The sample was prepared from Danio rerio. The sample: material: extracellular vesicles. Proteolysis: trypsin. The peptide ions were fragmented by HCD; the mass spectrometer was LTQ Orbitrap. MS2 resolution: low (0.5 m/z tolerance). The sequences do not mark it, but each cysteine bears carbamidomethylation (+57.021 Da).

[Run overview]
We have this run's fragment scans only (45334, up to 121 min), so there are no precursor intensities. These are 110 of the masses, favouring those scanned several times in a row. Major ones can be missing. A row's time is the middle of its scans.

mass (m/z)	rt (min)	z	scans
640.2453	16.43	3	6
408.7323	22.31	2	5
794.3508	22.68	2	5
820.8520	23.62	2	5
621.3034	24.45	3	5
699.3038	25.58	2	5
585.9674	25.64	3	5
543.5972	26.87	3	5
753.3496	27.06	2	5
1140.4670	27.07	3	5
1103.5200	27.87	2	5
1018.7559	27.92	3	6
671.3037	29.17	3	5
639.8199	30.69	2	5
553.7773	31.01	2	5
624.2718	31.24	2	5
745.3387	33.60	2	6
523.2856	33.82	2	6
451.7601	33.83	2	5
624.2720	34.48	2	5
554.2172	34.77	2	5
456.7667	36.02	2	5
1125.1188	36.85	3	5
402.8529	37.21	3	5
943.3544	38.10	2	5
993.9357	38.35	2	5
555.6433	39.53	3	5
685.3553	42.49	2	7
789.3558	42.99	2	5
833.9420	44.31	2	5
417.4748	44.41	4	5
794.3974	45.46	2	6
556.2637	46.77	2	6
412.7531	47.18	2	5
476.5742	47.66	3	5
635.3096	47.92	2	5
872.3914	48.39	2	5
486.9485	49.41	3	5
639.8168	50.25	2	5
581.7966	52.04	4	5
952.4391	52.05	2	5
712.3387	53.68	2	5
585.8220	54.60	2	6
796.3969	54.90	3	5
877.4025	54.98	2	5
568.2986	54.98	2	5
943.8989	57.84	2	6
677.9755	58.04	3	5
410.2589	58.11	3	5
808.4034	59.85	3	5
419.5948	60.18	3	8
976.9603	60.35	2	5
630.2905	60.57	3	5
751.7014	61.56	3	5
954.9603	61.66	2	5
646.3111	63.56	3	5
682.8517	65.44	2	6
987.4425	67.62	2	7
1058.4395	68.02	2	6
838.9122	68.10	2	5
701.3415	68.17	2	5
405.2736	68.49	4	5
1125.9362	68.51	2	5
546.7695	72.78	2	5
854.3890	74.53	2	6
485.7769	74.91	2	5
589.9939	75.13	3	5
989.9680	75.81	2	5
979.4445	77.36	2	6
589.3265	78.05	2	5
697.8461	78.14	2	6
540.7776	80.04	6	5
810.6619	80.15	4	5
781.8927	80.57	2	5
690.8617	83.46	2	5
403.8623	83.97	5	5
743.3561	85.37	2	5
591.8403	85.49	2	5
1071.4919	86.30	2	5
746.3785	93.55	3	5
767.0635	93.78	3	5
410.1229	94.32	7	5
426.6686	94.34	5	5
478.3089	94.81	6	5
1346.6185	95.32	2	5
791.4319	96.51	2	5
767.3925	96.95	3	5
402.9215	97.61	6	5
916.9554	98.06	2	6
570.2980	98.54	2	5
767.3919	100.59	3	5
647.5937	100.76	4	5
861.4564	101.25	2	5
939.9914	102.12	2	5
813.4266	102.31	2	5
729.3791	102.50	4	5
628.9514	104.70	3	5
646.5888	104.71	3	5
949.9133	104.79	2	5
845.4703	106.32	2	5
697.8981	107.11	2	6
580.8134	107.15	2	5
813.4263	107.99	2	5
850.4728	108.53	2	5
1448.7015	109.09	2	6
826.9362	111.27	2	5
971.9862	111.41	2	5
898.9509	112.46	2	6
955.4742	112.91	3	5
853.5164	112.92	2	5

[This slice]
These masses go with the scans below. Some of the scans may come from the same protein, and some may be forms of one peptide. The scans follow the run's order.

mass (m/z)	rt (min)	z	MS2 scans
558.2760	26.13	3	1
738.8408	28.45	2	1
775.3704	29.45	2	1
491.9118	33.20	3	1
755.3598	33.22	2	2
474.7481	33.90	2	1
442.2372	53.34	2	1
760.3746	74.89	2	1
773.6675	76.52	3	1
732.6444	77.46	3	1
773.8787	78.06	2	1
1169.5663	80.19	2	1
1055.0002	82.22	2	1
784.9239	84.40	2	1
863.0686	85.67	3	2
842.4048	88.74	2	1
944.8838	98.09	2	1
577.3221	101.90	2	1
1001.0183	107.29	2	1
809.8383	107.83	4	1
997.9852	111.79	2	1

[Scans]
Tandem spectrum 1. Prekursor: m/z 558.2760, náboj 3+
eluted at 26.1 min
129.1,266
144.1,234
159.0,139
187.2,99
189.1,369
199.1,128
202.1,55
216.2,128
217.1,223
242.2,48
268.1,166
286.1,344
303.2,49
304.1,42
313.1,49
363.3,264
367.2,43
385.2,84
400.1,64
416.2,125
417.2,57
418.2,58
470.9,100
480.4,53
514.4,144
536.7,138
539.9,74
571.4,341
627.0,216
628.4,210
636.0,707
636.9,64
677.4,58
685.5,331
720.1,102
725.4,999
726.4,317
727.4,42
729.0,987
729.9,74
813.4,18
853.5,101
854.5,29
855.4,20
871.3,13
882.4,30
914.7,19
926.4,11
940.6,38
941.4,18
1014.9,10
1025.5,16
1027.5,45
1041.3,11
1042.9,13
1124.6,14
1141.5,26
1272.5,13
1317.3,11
First choice: DTSVENSSKPPDAVAR (prob. 0.99)
Annotation: 189.1 (a2); 199.1 (b2-H2O); 202.1 (b4²⁺); 217.1 (b2); 286.1 (b3-H2O); 304.1 (b3); 363.3 (y7²⁺); 367.2 (b7²⁺); 385.2 (b4-H2O); 416.2 (y4); 470.9 (y9²⁺); 514.4 (y10²⁺ or b10-H2O²⁺); 571.4 (y11²⁺); 627.0 (y12-H2O²⁺); 628.4 (y6); 636.0 (y12²⁺); 685.5 (y13²⁺); 720.1 (y14-H2O²⁺); 725.4 (y7); 726.4 (y7 M+1); 729.0 (y14²⁺); 853.5 (y8); 854.5 (y8 M+1); 940.6 (y9); 941.4 (y9 M+1); 1141.5 (y11)

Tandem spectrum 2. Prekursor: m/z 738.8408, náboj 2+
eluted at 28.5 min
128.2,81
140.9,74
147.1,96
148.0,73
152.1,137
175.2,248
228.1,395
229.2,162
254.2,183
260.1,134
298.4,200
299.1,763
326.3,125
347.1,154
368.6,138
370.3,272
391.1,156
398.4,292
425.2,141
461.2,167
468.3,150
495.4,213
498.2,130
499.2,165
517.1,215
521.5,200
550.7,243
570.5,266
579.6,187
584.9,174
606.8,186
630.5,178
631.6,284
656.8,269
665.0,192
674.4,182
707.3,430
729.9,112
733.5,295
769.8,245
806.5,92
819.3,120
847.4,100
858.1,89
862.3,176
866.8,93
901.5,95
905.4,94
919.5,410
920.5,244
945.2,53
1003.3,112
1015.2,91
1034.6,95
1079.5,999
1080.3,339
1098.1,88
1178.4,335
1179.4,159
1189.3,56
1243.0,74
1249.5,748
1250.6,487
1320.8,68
First choice: VQAVCGEVDQSER (prob. 0.99)
Annotation: 175.2 (y1); 228.1 (b2); 299.1 (b3); 370.3 (a4); 391.1 (y3); 398.4 (b4); 729.9 (precursor-H2O²⁺); 733.5 (y6); 862.3 (y7); 919.5 (y8); 920.5 (y8 M+1); 1079.5 (y9); 1080.3 (y9 M+1); 1178.4 (y10); 1179.4 (y10 M+1); 1249.5 (y11); 1250.6 (y11 M+1)

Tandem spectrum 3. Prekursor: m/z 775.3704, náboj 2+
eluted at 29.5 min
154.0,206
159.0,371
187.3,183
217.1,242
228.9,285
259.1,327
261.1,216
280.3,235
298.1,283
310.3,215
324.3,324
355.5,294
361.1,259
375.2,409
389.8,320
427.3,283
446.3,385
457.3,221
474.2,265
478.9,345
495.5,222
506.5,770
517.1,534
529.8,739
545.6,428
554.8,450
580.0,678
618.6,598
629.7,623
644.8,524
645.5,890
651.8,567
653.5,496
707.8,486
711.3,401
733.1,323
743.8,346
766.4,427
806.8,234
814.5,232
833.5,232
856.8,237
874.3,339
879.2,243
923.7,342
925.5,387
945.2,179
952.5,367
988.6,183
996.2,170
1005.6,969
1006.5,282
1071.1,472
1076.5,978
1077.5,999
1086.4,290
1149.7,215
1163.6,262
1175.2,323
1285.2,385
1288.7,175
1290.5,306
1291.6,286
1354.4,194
First choice: SATDVANGDTPSTSVK (prob. 0.90)
Annotation: 159.0 (b2); 375.2 (b4); 446.3 (y9²⁺ or a5); 474.2 (b5); 618.6 (y6); 766.4 (precursor-H2O²⁺); 988.6 (y10-NH3); 1005.6 (y10); 1006.5 (y10 M+1); 1076.5 (y11); 1290.5 (y13); 1291.6 (y13 M+1)

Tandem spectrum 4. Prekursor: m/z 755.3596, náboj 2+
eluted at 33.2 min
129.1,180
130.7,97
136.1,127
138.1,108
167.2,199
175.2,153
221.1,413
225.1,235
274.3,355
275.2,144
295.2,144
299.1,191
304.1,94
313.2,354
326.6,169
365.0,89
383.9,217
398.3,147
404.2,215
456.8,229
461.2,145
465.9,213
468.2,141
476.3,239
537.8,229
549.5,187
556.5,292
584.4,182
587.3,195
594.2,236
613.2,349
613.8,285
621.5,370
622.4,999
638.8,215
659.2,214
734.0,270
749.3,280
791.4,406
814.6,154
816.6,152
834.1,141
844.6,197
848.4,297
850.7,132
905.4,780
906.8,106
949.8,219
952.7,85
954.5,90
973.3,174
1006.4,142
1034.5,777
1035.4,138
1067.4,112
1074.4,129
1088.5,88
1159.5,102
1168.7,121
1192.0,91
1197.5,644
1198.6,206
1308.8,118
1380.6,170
First choice: IAQYEGGAVCSQAR (prob. 0.99)
Annotation: 136.1 (imm Y); 167.2 (b2-H2O); 175.2 (y1); 295.2 (b3-H2O); 313.2 (b3); 461.2 (y4); 476.3 (b4); 587.3 (b5-H2O); 791.4 (y7); 848.4 (y8); 905.4 (y9); 1034.5 (y10); 1035.4 (y10 M+1); 1197.5 (y11); 1198.6 (y11 M+1)

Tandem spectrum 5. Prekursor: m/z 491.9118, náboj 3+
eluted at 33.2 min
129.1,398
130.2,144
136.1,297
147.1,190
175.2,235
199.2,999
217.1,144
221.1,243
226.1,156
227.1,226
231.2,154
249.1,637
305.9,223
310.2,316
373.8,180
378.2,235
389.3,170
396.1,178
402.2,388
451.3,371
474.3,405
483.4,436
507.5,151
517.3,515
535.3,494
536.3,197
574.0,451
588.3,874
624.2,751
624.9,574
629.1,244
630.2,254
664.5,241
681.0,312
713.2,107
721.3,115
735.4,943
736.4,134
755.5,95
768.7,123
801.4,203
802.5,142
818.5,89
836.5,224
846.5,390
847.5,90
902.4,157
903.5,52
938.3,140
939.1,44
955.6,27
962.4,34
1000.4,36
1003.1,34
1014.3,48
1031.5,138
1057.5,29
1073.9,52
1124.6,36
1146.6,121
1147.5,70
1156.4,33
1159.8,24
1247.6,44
First choice: IITDETHEPQYK (prob. 0.99)
Annotation: 129.1 (y1-H2O); 136.1 (imm Y); 147.1 (y1); 199.2 (a2); 227.1 (b2); 310.2 (y2); 517.3 (y4-H2O); 535.3 (y4); 536.3 (y4 M+1); 574.0 (y9²⁺); 624.2 (y10²⁺); 664.5 (b11²⁺ or y5); 681.0 (y11²⁺); 801.4 (y6); 902.4 (y7); 903.5 (y7 M+1); 1031.5 (y8); 1146.6 (y9); 1147.5 (y9 M+1); 1247.6 (y10)

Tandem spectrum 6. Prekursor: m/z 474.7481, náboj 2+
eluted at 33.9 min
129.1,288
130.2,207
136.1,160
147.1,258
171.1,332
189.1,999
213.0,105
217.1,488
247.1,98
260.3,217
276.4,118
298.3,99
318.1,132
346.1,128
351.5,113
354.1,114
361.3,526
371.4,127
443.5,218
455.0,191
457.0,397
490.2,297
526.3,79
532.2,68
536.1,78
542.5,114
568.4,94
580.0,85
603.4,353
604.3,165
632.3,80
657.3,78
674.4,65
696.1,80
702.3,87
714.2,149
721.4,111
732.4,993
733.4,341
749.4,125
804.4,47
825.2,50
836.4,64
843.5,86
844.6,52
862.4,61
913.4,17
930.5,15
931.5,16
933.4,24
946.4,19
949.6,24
First choice: SEEIETLK (prob. 0.99)
Annotation: 129.1 (y1-H2O); 147.1 (y1); 189.1 (a2); 217.1 (b2); 260.3 (y2); 318.1 (a3); 346.1 (b3); 361.3 (y3); 490.2 (y4); 603.4 (y5); 604.3 (y5 M+1); 732.4 (y6); 733.4 (y6 M+1); 843.5 (y7-H2O); 844.6 (y7-H2O M+1)

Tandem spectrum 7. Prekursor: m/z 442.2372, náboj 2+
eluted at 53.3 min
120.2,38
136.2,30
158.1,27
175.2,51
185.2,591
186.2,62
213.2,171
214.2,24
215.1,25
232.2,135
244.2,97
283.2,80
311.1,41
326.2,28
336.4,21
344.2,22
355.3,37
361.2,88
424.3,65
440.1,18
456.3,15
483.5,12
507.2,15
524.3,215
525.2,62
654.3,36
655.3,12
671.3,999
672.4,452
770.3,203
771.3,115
First choice: IVFYEGR (prob. 0.99)
Annotation: 120.2 (imm F); 136.2 (imm Y); 158.1 (y1-NH3); 175.2 (y1); 185.2 (a2); 213.2 (b2); 215.1 (y2-NH3); 232.2 (y2); 336.4 (y5²⁺); 344.2 (y3-NH3); 361.2 (y3); 507.2 (y4-NH3); 524.3 (y4); 525.2 (y4 M+1); 654.3 (y5-NH3); 655.3 (y5-NH3 M+1); 671.3 (y5); 672.4 (y5 M+1); 770.3 (y6); 771.3 (y6 M+1)

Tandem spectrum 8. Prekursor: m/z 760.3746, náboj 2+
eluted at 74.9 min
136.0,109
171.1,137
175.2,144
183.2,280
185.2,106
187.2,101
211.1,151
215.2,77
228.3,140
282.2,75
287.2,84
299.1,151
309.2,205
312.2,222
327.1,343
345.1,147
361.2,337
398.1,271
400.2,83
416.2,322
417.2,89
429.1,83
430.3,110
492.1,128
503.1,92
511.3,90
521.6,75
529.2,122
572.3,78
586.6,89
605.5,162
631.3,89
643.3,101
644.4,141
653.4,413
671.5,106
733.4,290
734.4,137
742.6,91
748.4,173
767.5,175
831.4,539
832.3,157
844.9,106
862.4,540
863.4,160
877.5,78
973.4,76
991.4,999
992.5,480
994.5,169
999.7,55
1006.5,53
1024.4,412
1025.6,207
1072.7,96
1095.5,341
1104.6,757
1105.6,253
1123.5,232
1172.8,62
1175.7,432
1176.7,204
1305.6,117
First choice: ESQALEEQLMSVR (prob. 0.99)
Annotation: 175.2 (y1); 327.1 (b3-H2O); 345.1 (b3); 361.2 (y3); 398.1 (b4-H2O); 416.2 (b4); 417.2 (b4 M+1); 492.1 (y4); 511.3 (b5-H2O); 529.2 (b5); 605.5 (y5); 733.4 (y6); 734.4 (y6 M+1); 862.4 (y7); 863.4 (y7 M+1); 973.4 (y8-H2O); 991.4 (y8); 992.5 (y8 M+1); 1104.6 (y9); 1105.6 (y9 M+1); 1175.7 (y10); 1176.7 (y10 M+1)

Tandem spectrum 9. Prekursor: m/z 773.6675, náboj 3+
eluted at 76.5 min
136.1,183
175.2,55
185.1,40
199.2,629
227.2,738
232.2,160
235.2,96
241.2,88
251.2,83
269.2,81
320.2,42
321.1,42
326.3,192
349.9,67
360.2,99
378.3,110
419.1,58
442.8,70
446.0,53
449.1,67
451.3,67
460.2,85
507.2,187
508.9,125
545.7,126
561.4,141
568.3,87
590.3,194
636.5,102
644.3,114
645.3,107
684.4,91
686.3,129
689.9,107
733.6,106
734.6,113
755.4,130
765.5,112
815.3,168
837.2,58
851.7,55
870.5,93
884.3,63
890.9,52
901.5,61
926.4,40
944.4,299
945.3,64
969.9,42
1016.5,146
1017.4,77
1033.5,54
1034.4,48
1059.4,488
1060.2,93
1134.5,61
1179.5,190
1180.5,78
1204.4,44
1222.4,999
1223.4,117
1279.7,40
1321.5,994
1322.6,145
First choice: unassigned

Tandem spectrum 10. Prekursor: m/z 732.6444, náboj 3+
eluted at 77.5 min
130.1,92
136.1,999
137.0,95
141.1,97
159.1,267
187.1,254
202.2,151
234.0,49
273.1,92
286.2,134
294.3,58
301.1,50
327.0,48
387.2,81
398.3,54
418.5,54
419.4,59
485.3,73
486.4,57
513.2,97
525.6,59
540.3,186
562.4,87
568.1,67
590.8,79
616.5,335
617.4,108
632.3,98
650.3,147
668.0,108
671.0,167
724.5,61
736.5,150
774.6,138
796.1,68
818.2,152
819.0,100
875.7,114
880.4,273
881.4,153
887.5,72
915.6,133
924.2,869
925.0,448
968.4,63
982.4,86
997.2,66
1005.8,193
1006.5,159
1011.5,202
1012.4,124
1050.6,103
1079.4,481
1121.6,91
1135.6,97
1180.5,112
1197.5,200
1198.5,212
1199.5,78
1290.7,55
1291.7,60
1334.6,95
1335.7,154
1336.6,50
First choice: GEYPDYHHWMGFNNCIR (prob. 0.99)
Annotation: 136.1 (imm Y); 159.1 (imm W); 187.1 (b2); 562.4 (y4 or b5); 616.5 (y14³⁺); 668.0 (y10²⁺); 671.0 (y15³⁺); 736.5 (y11²⁺); 818.2 (y12²⁺ or b13²⁺); 875.7 (y13²⁺); 880.4 (y7); 881.4 (y7 M+1); 924.2 (y14²⁺); 1005.8 (y15²⁺); 1011.5 (y8 or b16²⁺); 1180.5 (y9-NH3); 1197.5 (y9); 1334.6 (y10)

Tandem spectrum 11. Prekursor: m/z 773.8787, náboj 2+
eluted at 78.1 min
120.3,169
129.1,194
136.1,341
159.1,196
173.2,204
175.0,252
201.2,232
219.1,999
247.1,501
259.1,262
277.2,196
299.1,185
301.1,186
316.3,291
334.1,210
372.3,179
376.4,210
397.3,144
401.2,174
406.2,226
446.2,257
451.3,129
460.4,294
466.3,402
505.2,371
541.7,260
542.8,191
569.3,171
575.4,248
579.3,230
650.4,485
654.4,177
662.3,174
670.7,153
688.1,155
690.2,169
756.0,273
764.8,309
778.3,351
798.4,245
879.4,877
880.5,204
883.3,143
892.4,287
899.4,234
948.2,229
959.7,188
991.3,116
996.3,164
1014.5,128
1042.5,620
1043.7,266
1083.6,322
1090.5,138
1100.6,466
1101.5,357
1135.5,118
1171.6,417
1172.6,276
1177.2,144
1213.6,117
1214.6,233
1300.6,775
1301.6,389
First choice: VFEEYTQALYQR (prob. 0.99)
Annotation: 136.1 (imm Y); 175.0 (y1); 219.1 (a2); 247.1 (b2); 466.3 (y3); 505.2 (b4); 579.3 (y4); 650.4 (y5); 764.8 (precursor-H2O²⁺); 778.3 (y6); 879.4 (y7); 880.5 (y7 M+1); 1042.5 (y8); 1043.7 (y8 M+1); 1171.6 (y9); 1172.6 (y9 M+1); 1300.6 (y10); 1301.6 (y10 M+1)

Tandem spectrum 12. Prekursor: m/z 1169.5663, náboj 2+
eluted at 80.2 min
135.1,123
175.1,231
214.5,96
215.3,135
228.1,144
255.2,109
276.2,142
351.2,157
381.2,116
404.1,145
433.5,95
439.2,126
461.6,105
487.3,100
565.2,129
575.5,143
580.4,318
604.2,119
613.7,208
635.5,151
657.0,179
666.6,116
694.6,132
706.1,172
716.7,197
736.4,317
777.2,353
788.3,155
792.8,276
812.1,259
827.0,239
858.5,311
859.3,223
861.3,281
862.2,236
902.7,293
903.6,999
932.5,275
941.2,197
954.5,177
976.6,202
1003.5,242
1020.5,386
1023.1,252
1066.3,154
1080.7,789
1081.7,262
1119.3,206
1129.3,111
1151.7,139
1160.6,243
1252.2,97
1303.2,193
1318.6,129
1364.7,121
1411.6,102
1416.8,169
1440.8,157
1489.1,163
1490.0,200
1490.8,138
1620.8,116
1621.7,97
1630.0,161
First choice: FQQQLGM[Oxidation]GNAQVANVGVFEER (prob. 0.99)
Annotation: 175.1 (y1); 276.2 (b2); 404.1 (b3); 580.4 (y4); 736.4 (y6); 903.6 (y17²⁺); 932.5 (y8-NH3); 1003.5 (b9-NH3 or y9-NH3); 1020.5 (y9 or b9); 1119.3 (y10); 1160.6 (precursor-H2O²⁺); 1318.6 (b12 or y12)

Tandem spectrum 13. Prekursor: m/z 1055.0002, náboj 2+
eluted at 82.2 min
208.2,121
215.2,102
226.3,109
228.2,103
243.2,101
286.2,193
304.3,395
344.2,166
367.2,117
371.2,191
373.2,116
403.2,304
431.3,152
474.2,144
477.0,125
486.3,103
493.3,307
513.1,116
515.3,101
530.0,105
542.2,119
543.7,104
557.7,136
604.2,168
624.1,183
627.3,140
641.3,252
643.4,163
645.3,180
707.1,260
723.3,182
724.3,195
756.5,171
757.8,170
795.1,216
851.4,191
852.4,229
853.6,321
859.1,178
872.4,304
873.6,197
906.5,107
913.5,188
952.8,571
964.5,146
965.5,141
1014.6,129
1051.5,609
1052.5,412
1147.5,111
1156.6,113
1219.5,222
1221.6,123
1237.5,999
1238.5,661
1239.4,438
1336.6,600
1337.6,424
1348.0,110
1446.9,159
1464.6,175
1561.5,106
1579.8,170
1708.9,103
First choice: STDVQNQVWSLQTEMNTK (prob. 0.99)
Annotation: 286.2 (b3-H2O); 344.2 (y3-H2O); 403.2 (b4); 493.3 (y4); 604.2 (y5-H2O); 627.3 (b6-H2O); 645.3 (b6); 723.3 (y6); 756.5 (b7-NH3); 851.4 (y7); 872.4 (b8); 873.6 (b8 M+1); 964.5 (y8); 1051.5 (y9); 1052.5 (y9 M+1); 1237.5 (y10); 1238.5 (y10 M+1); 1336.6 (y11); 1337.6 (y11 M+1); 1464.6 (y12)

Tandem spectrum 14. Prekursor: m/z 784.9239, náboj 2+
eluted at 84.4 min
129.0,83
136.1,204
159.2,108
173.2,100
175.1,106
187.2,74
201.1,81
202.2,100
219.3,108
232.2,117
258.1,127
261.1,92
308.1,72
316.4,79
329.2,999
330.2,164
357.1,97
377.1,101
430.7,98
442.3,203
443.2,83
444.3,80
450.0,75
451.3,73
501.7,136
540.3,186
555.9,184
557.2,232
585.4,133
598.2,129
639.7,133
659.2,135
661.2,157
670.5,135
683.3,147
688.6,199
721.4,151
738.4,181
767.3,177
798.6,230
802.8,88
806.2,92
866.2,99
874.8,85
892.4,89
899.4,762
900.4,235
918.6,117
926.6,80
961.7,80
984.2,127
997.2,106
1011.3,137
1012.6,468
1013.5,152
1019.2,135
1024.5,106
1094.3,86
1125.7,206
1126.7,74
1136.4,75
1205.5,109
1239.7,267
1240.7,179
First choice: SNQNLITENLLPGR (prob. 0.99)
Annotation: 175.1 (y1); 202.2 (b2); 232.2 (y2); 329.2 (y3); 442.3 (y4); 443.2 (y4 M+1); 540.3 (b5-NH3); 557.2 (b5); 670.5 (b6); 798.6 (y7); 899.4 (y8); 1012.6 (y9); 1013.5 (y9 M+1); 1125.7 (y10); 1126.7 (y10 M+1); 1239.7 (y11)

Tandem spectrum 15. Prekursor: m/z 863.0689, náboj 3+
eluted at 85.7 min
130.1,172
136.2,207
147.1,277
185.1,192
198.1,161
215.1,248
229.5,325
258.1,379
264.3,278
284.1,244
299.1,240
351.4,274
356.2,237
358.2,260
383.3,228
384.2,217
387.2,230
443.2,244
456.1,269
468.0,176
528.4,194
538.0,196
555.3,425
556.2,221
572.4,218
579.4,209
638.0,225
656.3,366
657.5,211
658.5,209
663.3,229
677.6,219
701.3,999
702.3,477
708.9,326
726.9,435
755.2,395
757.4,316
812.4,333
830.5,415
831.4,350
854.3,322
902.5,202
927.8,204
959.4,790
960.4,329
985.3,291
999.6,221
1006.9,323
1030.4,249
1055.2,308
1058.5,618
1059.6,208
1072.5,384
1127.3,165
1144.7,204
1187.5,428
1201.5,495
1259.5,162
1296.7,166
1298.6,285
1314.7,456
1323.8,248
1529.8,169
First choice: EINSEEAEQLEQEVEEPTEQVK (prob. 0.99)
Annotation: 130.1 (y1-NH3); 147.1 (y1); 215.1 (a2); 351.4 (y6²⁺); 356.2 (y3-H2O); 387.2 (b7²⁺); 572.4 (b10²⁺); 701.3 (y6); 755.2 (b7-H2O); 812.4 (y7-H2O); 830.5 (y7); 959.4 (y8); 960.4 (y8 M+1); 1030.4 (b9); 1058.5 (y9); 1059.6 (y9 M+1); 1072.5 (y18²⁺); 1187.5 (y10); 1298.6 (y11-NH3); 1529.8 (b13)

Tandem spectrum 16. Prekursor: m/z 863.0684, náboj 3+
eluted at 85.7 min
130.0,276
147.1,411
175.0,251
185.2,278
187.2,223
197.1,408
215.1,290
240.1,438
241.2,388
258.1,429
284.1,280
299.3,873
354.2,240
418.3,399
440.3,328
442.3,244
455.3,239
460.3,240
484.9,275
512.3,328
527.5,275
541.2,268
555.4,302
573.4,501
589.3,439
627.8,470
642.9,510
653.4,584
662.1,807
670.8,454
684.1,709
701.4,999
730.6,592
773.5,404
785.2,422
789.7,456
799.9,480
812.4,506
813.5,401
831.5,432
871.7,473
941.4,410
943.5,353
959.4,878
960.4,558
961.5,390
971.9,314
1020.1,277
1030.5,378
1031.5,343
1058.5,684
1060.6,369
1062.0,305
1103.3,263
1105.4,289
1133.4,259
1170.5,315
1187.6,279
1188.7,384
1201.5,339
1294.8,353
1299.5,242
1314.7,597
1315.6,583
The same precursor as scan 15 and at about the same time. Recurring here: that scan's b9, y1, y6, y8, y9 and y10.
First choice: EINSEEAEQLEQEVEEPTEQVK (prob. 0.99)
Annotation: 130.0 (y1-NH3); 147.1 (y1); 215.1 (a2); 573.4 (b5); 627.8 (b11-H2O²⁺); 701.4 (y6); 943.5 (y16²⁺); 959.4 (y8); 960.4 (y8 M+1); 1030.5 (b9); 1058.5 (y9); 1187.6 (y10)

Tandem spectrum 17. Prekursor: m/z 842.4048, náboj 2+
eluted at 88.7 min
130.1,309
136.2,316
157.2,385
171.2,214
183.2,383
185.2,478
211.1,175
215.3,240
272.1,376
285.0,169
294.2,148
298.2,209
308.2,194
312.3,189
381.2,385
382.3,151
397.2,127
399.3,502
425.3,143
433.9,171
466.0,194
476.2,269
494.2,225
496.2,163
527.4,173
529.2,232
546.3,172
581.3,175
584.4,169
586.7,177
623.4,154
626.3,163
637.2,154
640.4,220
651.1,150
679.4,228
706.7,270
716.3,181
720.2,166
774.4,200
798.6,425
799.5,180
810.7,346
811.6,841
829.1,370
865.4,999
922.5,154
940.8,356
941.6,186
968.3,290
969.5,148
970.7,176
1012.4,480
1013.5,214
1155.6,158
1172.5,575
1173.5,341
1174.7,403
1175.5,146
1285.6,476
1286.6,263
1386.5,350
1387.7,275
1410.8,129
First choice: SPLTICFPEYSGANK (prob. 0.99)
Annotation: 136.2 (imm Y); 157.2 (a2); 185.2 (b2); 298.2 (b3); 381.2 (b4-H2O); 399.3 (b4); 476.2 (y5); 494.2 (b5-H2O); 586.7 (y10²⁺); 865.4 (y8); 1012.4 (y9); 1013.5 (y9 M+1); 1172.5 (y10); 1173.5 (y10 M+1); 1285.6 (y11); 1286.6 (y11 M+1); 1386.5 (y12); 1387.7 (y12 M+1)

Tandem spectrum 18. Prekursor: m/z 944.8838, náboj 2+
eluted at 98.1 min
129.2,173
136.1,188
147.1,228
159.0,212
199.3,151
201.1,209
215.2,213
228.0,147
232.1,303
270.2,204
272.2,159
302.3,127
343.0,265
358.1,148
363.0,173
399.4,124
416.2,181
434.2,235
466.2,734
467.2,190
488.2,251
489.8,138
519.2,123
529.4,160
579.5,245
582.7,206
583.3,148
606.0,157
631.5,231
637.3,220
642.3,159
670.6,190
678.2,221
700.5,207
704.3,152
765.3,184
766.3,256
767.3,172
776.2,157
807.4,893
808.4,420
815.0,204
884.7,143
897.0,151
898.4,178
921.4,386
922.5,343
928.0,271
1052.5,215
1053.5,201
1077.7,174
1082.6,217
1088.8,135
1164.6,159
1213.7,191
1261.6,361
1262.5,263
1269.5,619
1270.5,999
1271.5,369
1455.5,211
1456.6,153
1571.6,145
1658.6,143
First choice: ACSDWGCMNPMIGSFR (prob. 0.99)
Annotation: 159.0 (imm W); 232.1 (b2); 416.2 (b4-H2O); 434.2 (b4); 466.2 (y4); 467.2 (y4 M+1); 807.4 (y7); 808.4 (y7 M+1); 921.4 (y8); 1052.5 (y9); 1269.5 (y11); 1455.5 (y12); 1456.6 (y12 M+1)

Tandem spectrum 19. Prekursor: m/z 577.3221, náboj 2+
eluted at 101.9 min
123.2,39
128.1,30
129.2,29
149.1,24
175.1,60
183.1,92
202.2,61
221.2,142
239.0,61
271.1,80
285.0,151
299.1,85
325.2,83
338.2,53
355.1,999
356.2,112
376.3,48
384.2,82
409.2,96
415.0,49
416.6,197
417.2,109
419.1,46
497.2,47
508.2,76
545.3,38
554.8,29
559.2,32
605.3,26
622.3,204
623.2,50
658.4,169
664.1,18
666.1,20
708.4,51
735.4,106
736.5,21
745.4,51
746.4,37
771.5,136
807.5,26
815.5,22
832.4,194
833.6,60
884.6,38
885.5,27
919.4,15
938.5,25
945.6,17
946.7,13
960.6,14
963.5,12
First choice: [Gln->pyro-Glu]-QPLPLNVAYR (prob. 0.99)
Annotation: 175.1 (y1); 338.2 (y2); 409.2 (y3); 416.6 (y7²⁺); 419.1 (b4); 508.2 (y4); 605.3 (y5-NH3); 622.3 (y5); 623.2 (y5 M+1); 735.4 (y6); 736.5 (y6 M+1); 745.4 (b7); 815.5 (y7-NH3); 832.4 (y7); 833.6 (y7 M+1)

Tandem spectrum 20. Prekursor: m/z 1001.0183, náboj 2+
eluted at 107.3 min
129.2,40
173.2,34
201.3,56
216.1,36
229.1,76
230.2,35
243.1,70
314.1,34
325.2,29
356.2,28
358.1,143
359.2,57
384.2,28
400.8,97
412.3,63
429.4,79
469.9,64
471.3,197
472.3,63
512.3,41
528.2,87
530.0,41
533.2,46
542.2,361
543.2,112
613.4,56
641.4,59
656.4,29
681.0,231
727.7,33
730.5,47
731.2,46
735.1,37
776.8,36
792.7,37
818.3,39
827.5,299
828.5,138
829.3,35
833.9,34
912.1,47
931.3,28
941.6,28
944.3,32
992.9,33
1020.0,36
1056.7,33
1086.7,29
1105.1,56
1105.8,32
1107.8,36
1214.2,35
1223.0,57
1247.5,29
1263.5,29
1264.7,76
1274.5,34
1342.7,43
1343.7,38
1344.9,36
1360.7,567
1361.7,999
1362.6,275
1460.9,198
First choice: DLELAVPGTYDPNQSIIR (prob. 0.99)
Annotation: 229.1 (b2); 358.1 (b3); 384.2 (y3-NH3); 471.3 (b4); 472.3 (b4 M+1); 542.2 (b5); 543.2 (b5 M+1); 613.4 (a6); 641.4 (b6); 681.0 (y12²⁺); 827.5 (y7); 828.5 (y7 M+1); 1342.7 (y12-H2O); 1360.7 (y12)

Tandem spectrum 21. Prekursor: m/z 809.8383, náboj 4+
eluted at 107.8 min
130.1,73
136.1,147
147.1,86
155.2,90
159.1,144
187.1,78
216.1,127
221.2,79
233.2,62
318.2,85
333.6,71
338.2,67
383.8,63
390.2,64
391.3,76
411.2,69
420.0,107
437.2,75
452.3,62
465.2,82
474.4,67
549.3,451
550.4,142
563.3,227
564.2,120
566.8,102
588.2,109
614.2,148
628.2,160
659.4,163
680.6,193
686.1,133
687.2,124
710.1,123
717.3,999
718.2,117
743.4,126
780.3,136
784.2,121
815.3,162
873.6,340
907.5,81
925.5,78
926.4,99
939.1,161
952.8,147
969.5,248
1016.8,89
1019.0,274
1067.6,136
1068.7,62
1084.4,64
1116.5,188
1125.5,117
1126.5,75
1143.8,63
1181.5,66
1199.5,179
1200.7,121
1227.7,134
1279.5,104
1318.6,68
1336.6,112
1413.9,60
First choice: FGYHGIYSCNCMEGFWTFYEHPNYR via the M+1 peak (prob. 0.98)
Annotation: 136.1 (imm Y); 159.1 (imm W); 187.1 (b2-H2O); 420.0 (b7²⁺); 452.3 (y3); 549.3 (y4); 550.4 (y4 M+1); 563.3 (y8²⁺); 680.6 (b11²⁺); 686.1 (y5); 780.3 (y11²⁺); 815.3 (y6); 873.6 (y13²⁺); 907.5 (b8-H2O); 925.5 (b8); 939.1 (y14²⁺); 1019.0 (y15²⁺); 1125.5 (y8); 1126.5 (y8 M+1); 1181.5 (b10-H2O); 1199.5 (b10 or y18²⁺)

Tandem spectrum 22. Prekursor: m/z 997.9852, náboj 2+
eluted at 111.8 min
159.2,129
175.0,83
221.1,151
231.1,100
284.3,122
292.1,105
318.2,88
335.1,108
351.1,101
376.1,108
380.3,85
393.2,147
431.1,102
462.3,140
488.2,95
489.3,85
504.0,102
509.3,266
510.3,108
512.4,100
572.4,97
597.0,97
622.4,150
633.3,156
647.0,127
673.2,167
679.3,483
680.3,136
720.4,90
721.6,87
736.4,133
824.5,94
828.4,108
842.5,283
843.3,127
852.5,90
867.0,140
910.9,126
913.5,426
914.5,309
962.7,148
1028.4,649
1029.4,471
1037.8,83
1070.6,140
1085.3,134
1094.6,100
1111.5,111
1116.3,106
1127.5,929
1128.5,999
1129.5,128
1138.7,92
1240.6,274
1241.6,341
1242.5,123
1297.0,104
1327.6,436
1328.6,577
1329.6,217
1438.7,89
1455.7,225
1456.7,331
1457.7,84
First choice: FTSGFQSIVDAYGIGNYR (prob. 0.99)
Annotation: 175.0 (y1); 221.1 (a2); 231.1 (b2-H2O); 393.2 (b4); 509.3 (y4); 510.3 (y4 M+1); 622.4 (y5); 679.3 (y6); 680.3 (y6 M+1); 842.5 (y7); 843.3 (y7 M+1); 913.5 (y8); 914.5 (y8 M+1); 1028.4 (y9); 1029.4 (y9 M+1); 1127.5 (y10); 1240.6 (y11); 1327.6 (y12); 1438.7 (y13-NH3); 1455.7 (y13)

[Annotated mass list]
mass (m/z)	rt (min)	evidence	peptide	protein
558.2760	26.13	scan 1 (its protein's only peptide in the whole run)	DTSVENSSKPPDAVAR	wu:fc14d01 (rests on one peptide)
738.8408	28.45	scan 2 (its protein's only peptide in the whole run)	VQAVCGEVDQSER	abraxas2 (rests on one peptide)
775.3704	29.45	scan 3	SATDVANGDTPSTSVK	micall1a
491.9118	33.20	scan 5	IITDETHEPQYK	apmap
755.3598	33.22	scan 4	IAQYEGGAVCSQAR	ryr1b
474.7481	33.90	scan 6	SEEIETLK	fi16e01
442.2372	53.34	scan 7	IVFYEGR	crygmxl2
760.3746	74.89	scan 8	ESQALEEQLMSVR	fi16e01
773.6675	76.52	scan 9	no label	-
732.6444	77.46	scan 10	GEYPDYHHWMGFNNCIR	crygmxl2
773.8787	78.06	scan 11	VFEEYTQALYQR	selenot1a
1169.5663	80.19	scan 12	FQQQLGM[Oxidation]GNAQVANVGVFEER	fi16e01
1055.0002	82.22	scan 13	STDVQNQVWSLQTEMNTK	fi16e01
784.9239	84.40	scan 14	SNQNLITENLLPGR	ryr1b
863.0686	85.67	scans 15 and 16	EINSEEAEQLEQEVEEPTEQVK	fi16e01
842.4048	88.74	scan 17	SPLTICFPEYSGANK	a variant or close relative of gnai1
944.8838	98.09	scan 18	ACSDWGCMNPMIGSFR	crygmxl2
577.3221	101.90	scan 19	[Gln->pyro-Glu]-QPLPLNVAYR	ilf2
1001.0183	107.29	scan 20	DLELAVPGTYDPNQSIIR	mtor
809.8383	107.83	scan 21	FGYHGIYSCNCMEGFWTFYEHPNYR via the M+1 peak	crygmxl2
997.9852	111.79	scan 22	FTSGFQSIVDAYGIGNYR	a variant or close relative of atp6v0a1b

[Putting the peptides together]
- Scans 4 and 14: 2 peptides of Ryanodine receptor 1 (ryr1b, A0A8M6YTI2). These scans cover residues 253-266 and 623-636 of its 5109 residues.
- Scans 6, 8, 12, 13, 15 and 16: 5 peptides of Uncharacterized protein LOC327541 (fi16e01, F1Q9S3). These scans cover residues 78-98, 125-142, 164-171, 258-270 and 347-368 of its 612 residues.
- Scans 7, 10, 18 and 21: 4 peptides of Crystallin, gamma MX,-like 2 (crygmxl2, Q4VBU2). These scans cover residues 4-10, 61-77, 117-141 and 154-169 of its 176 residues.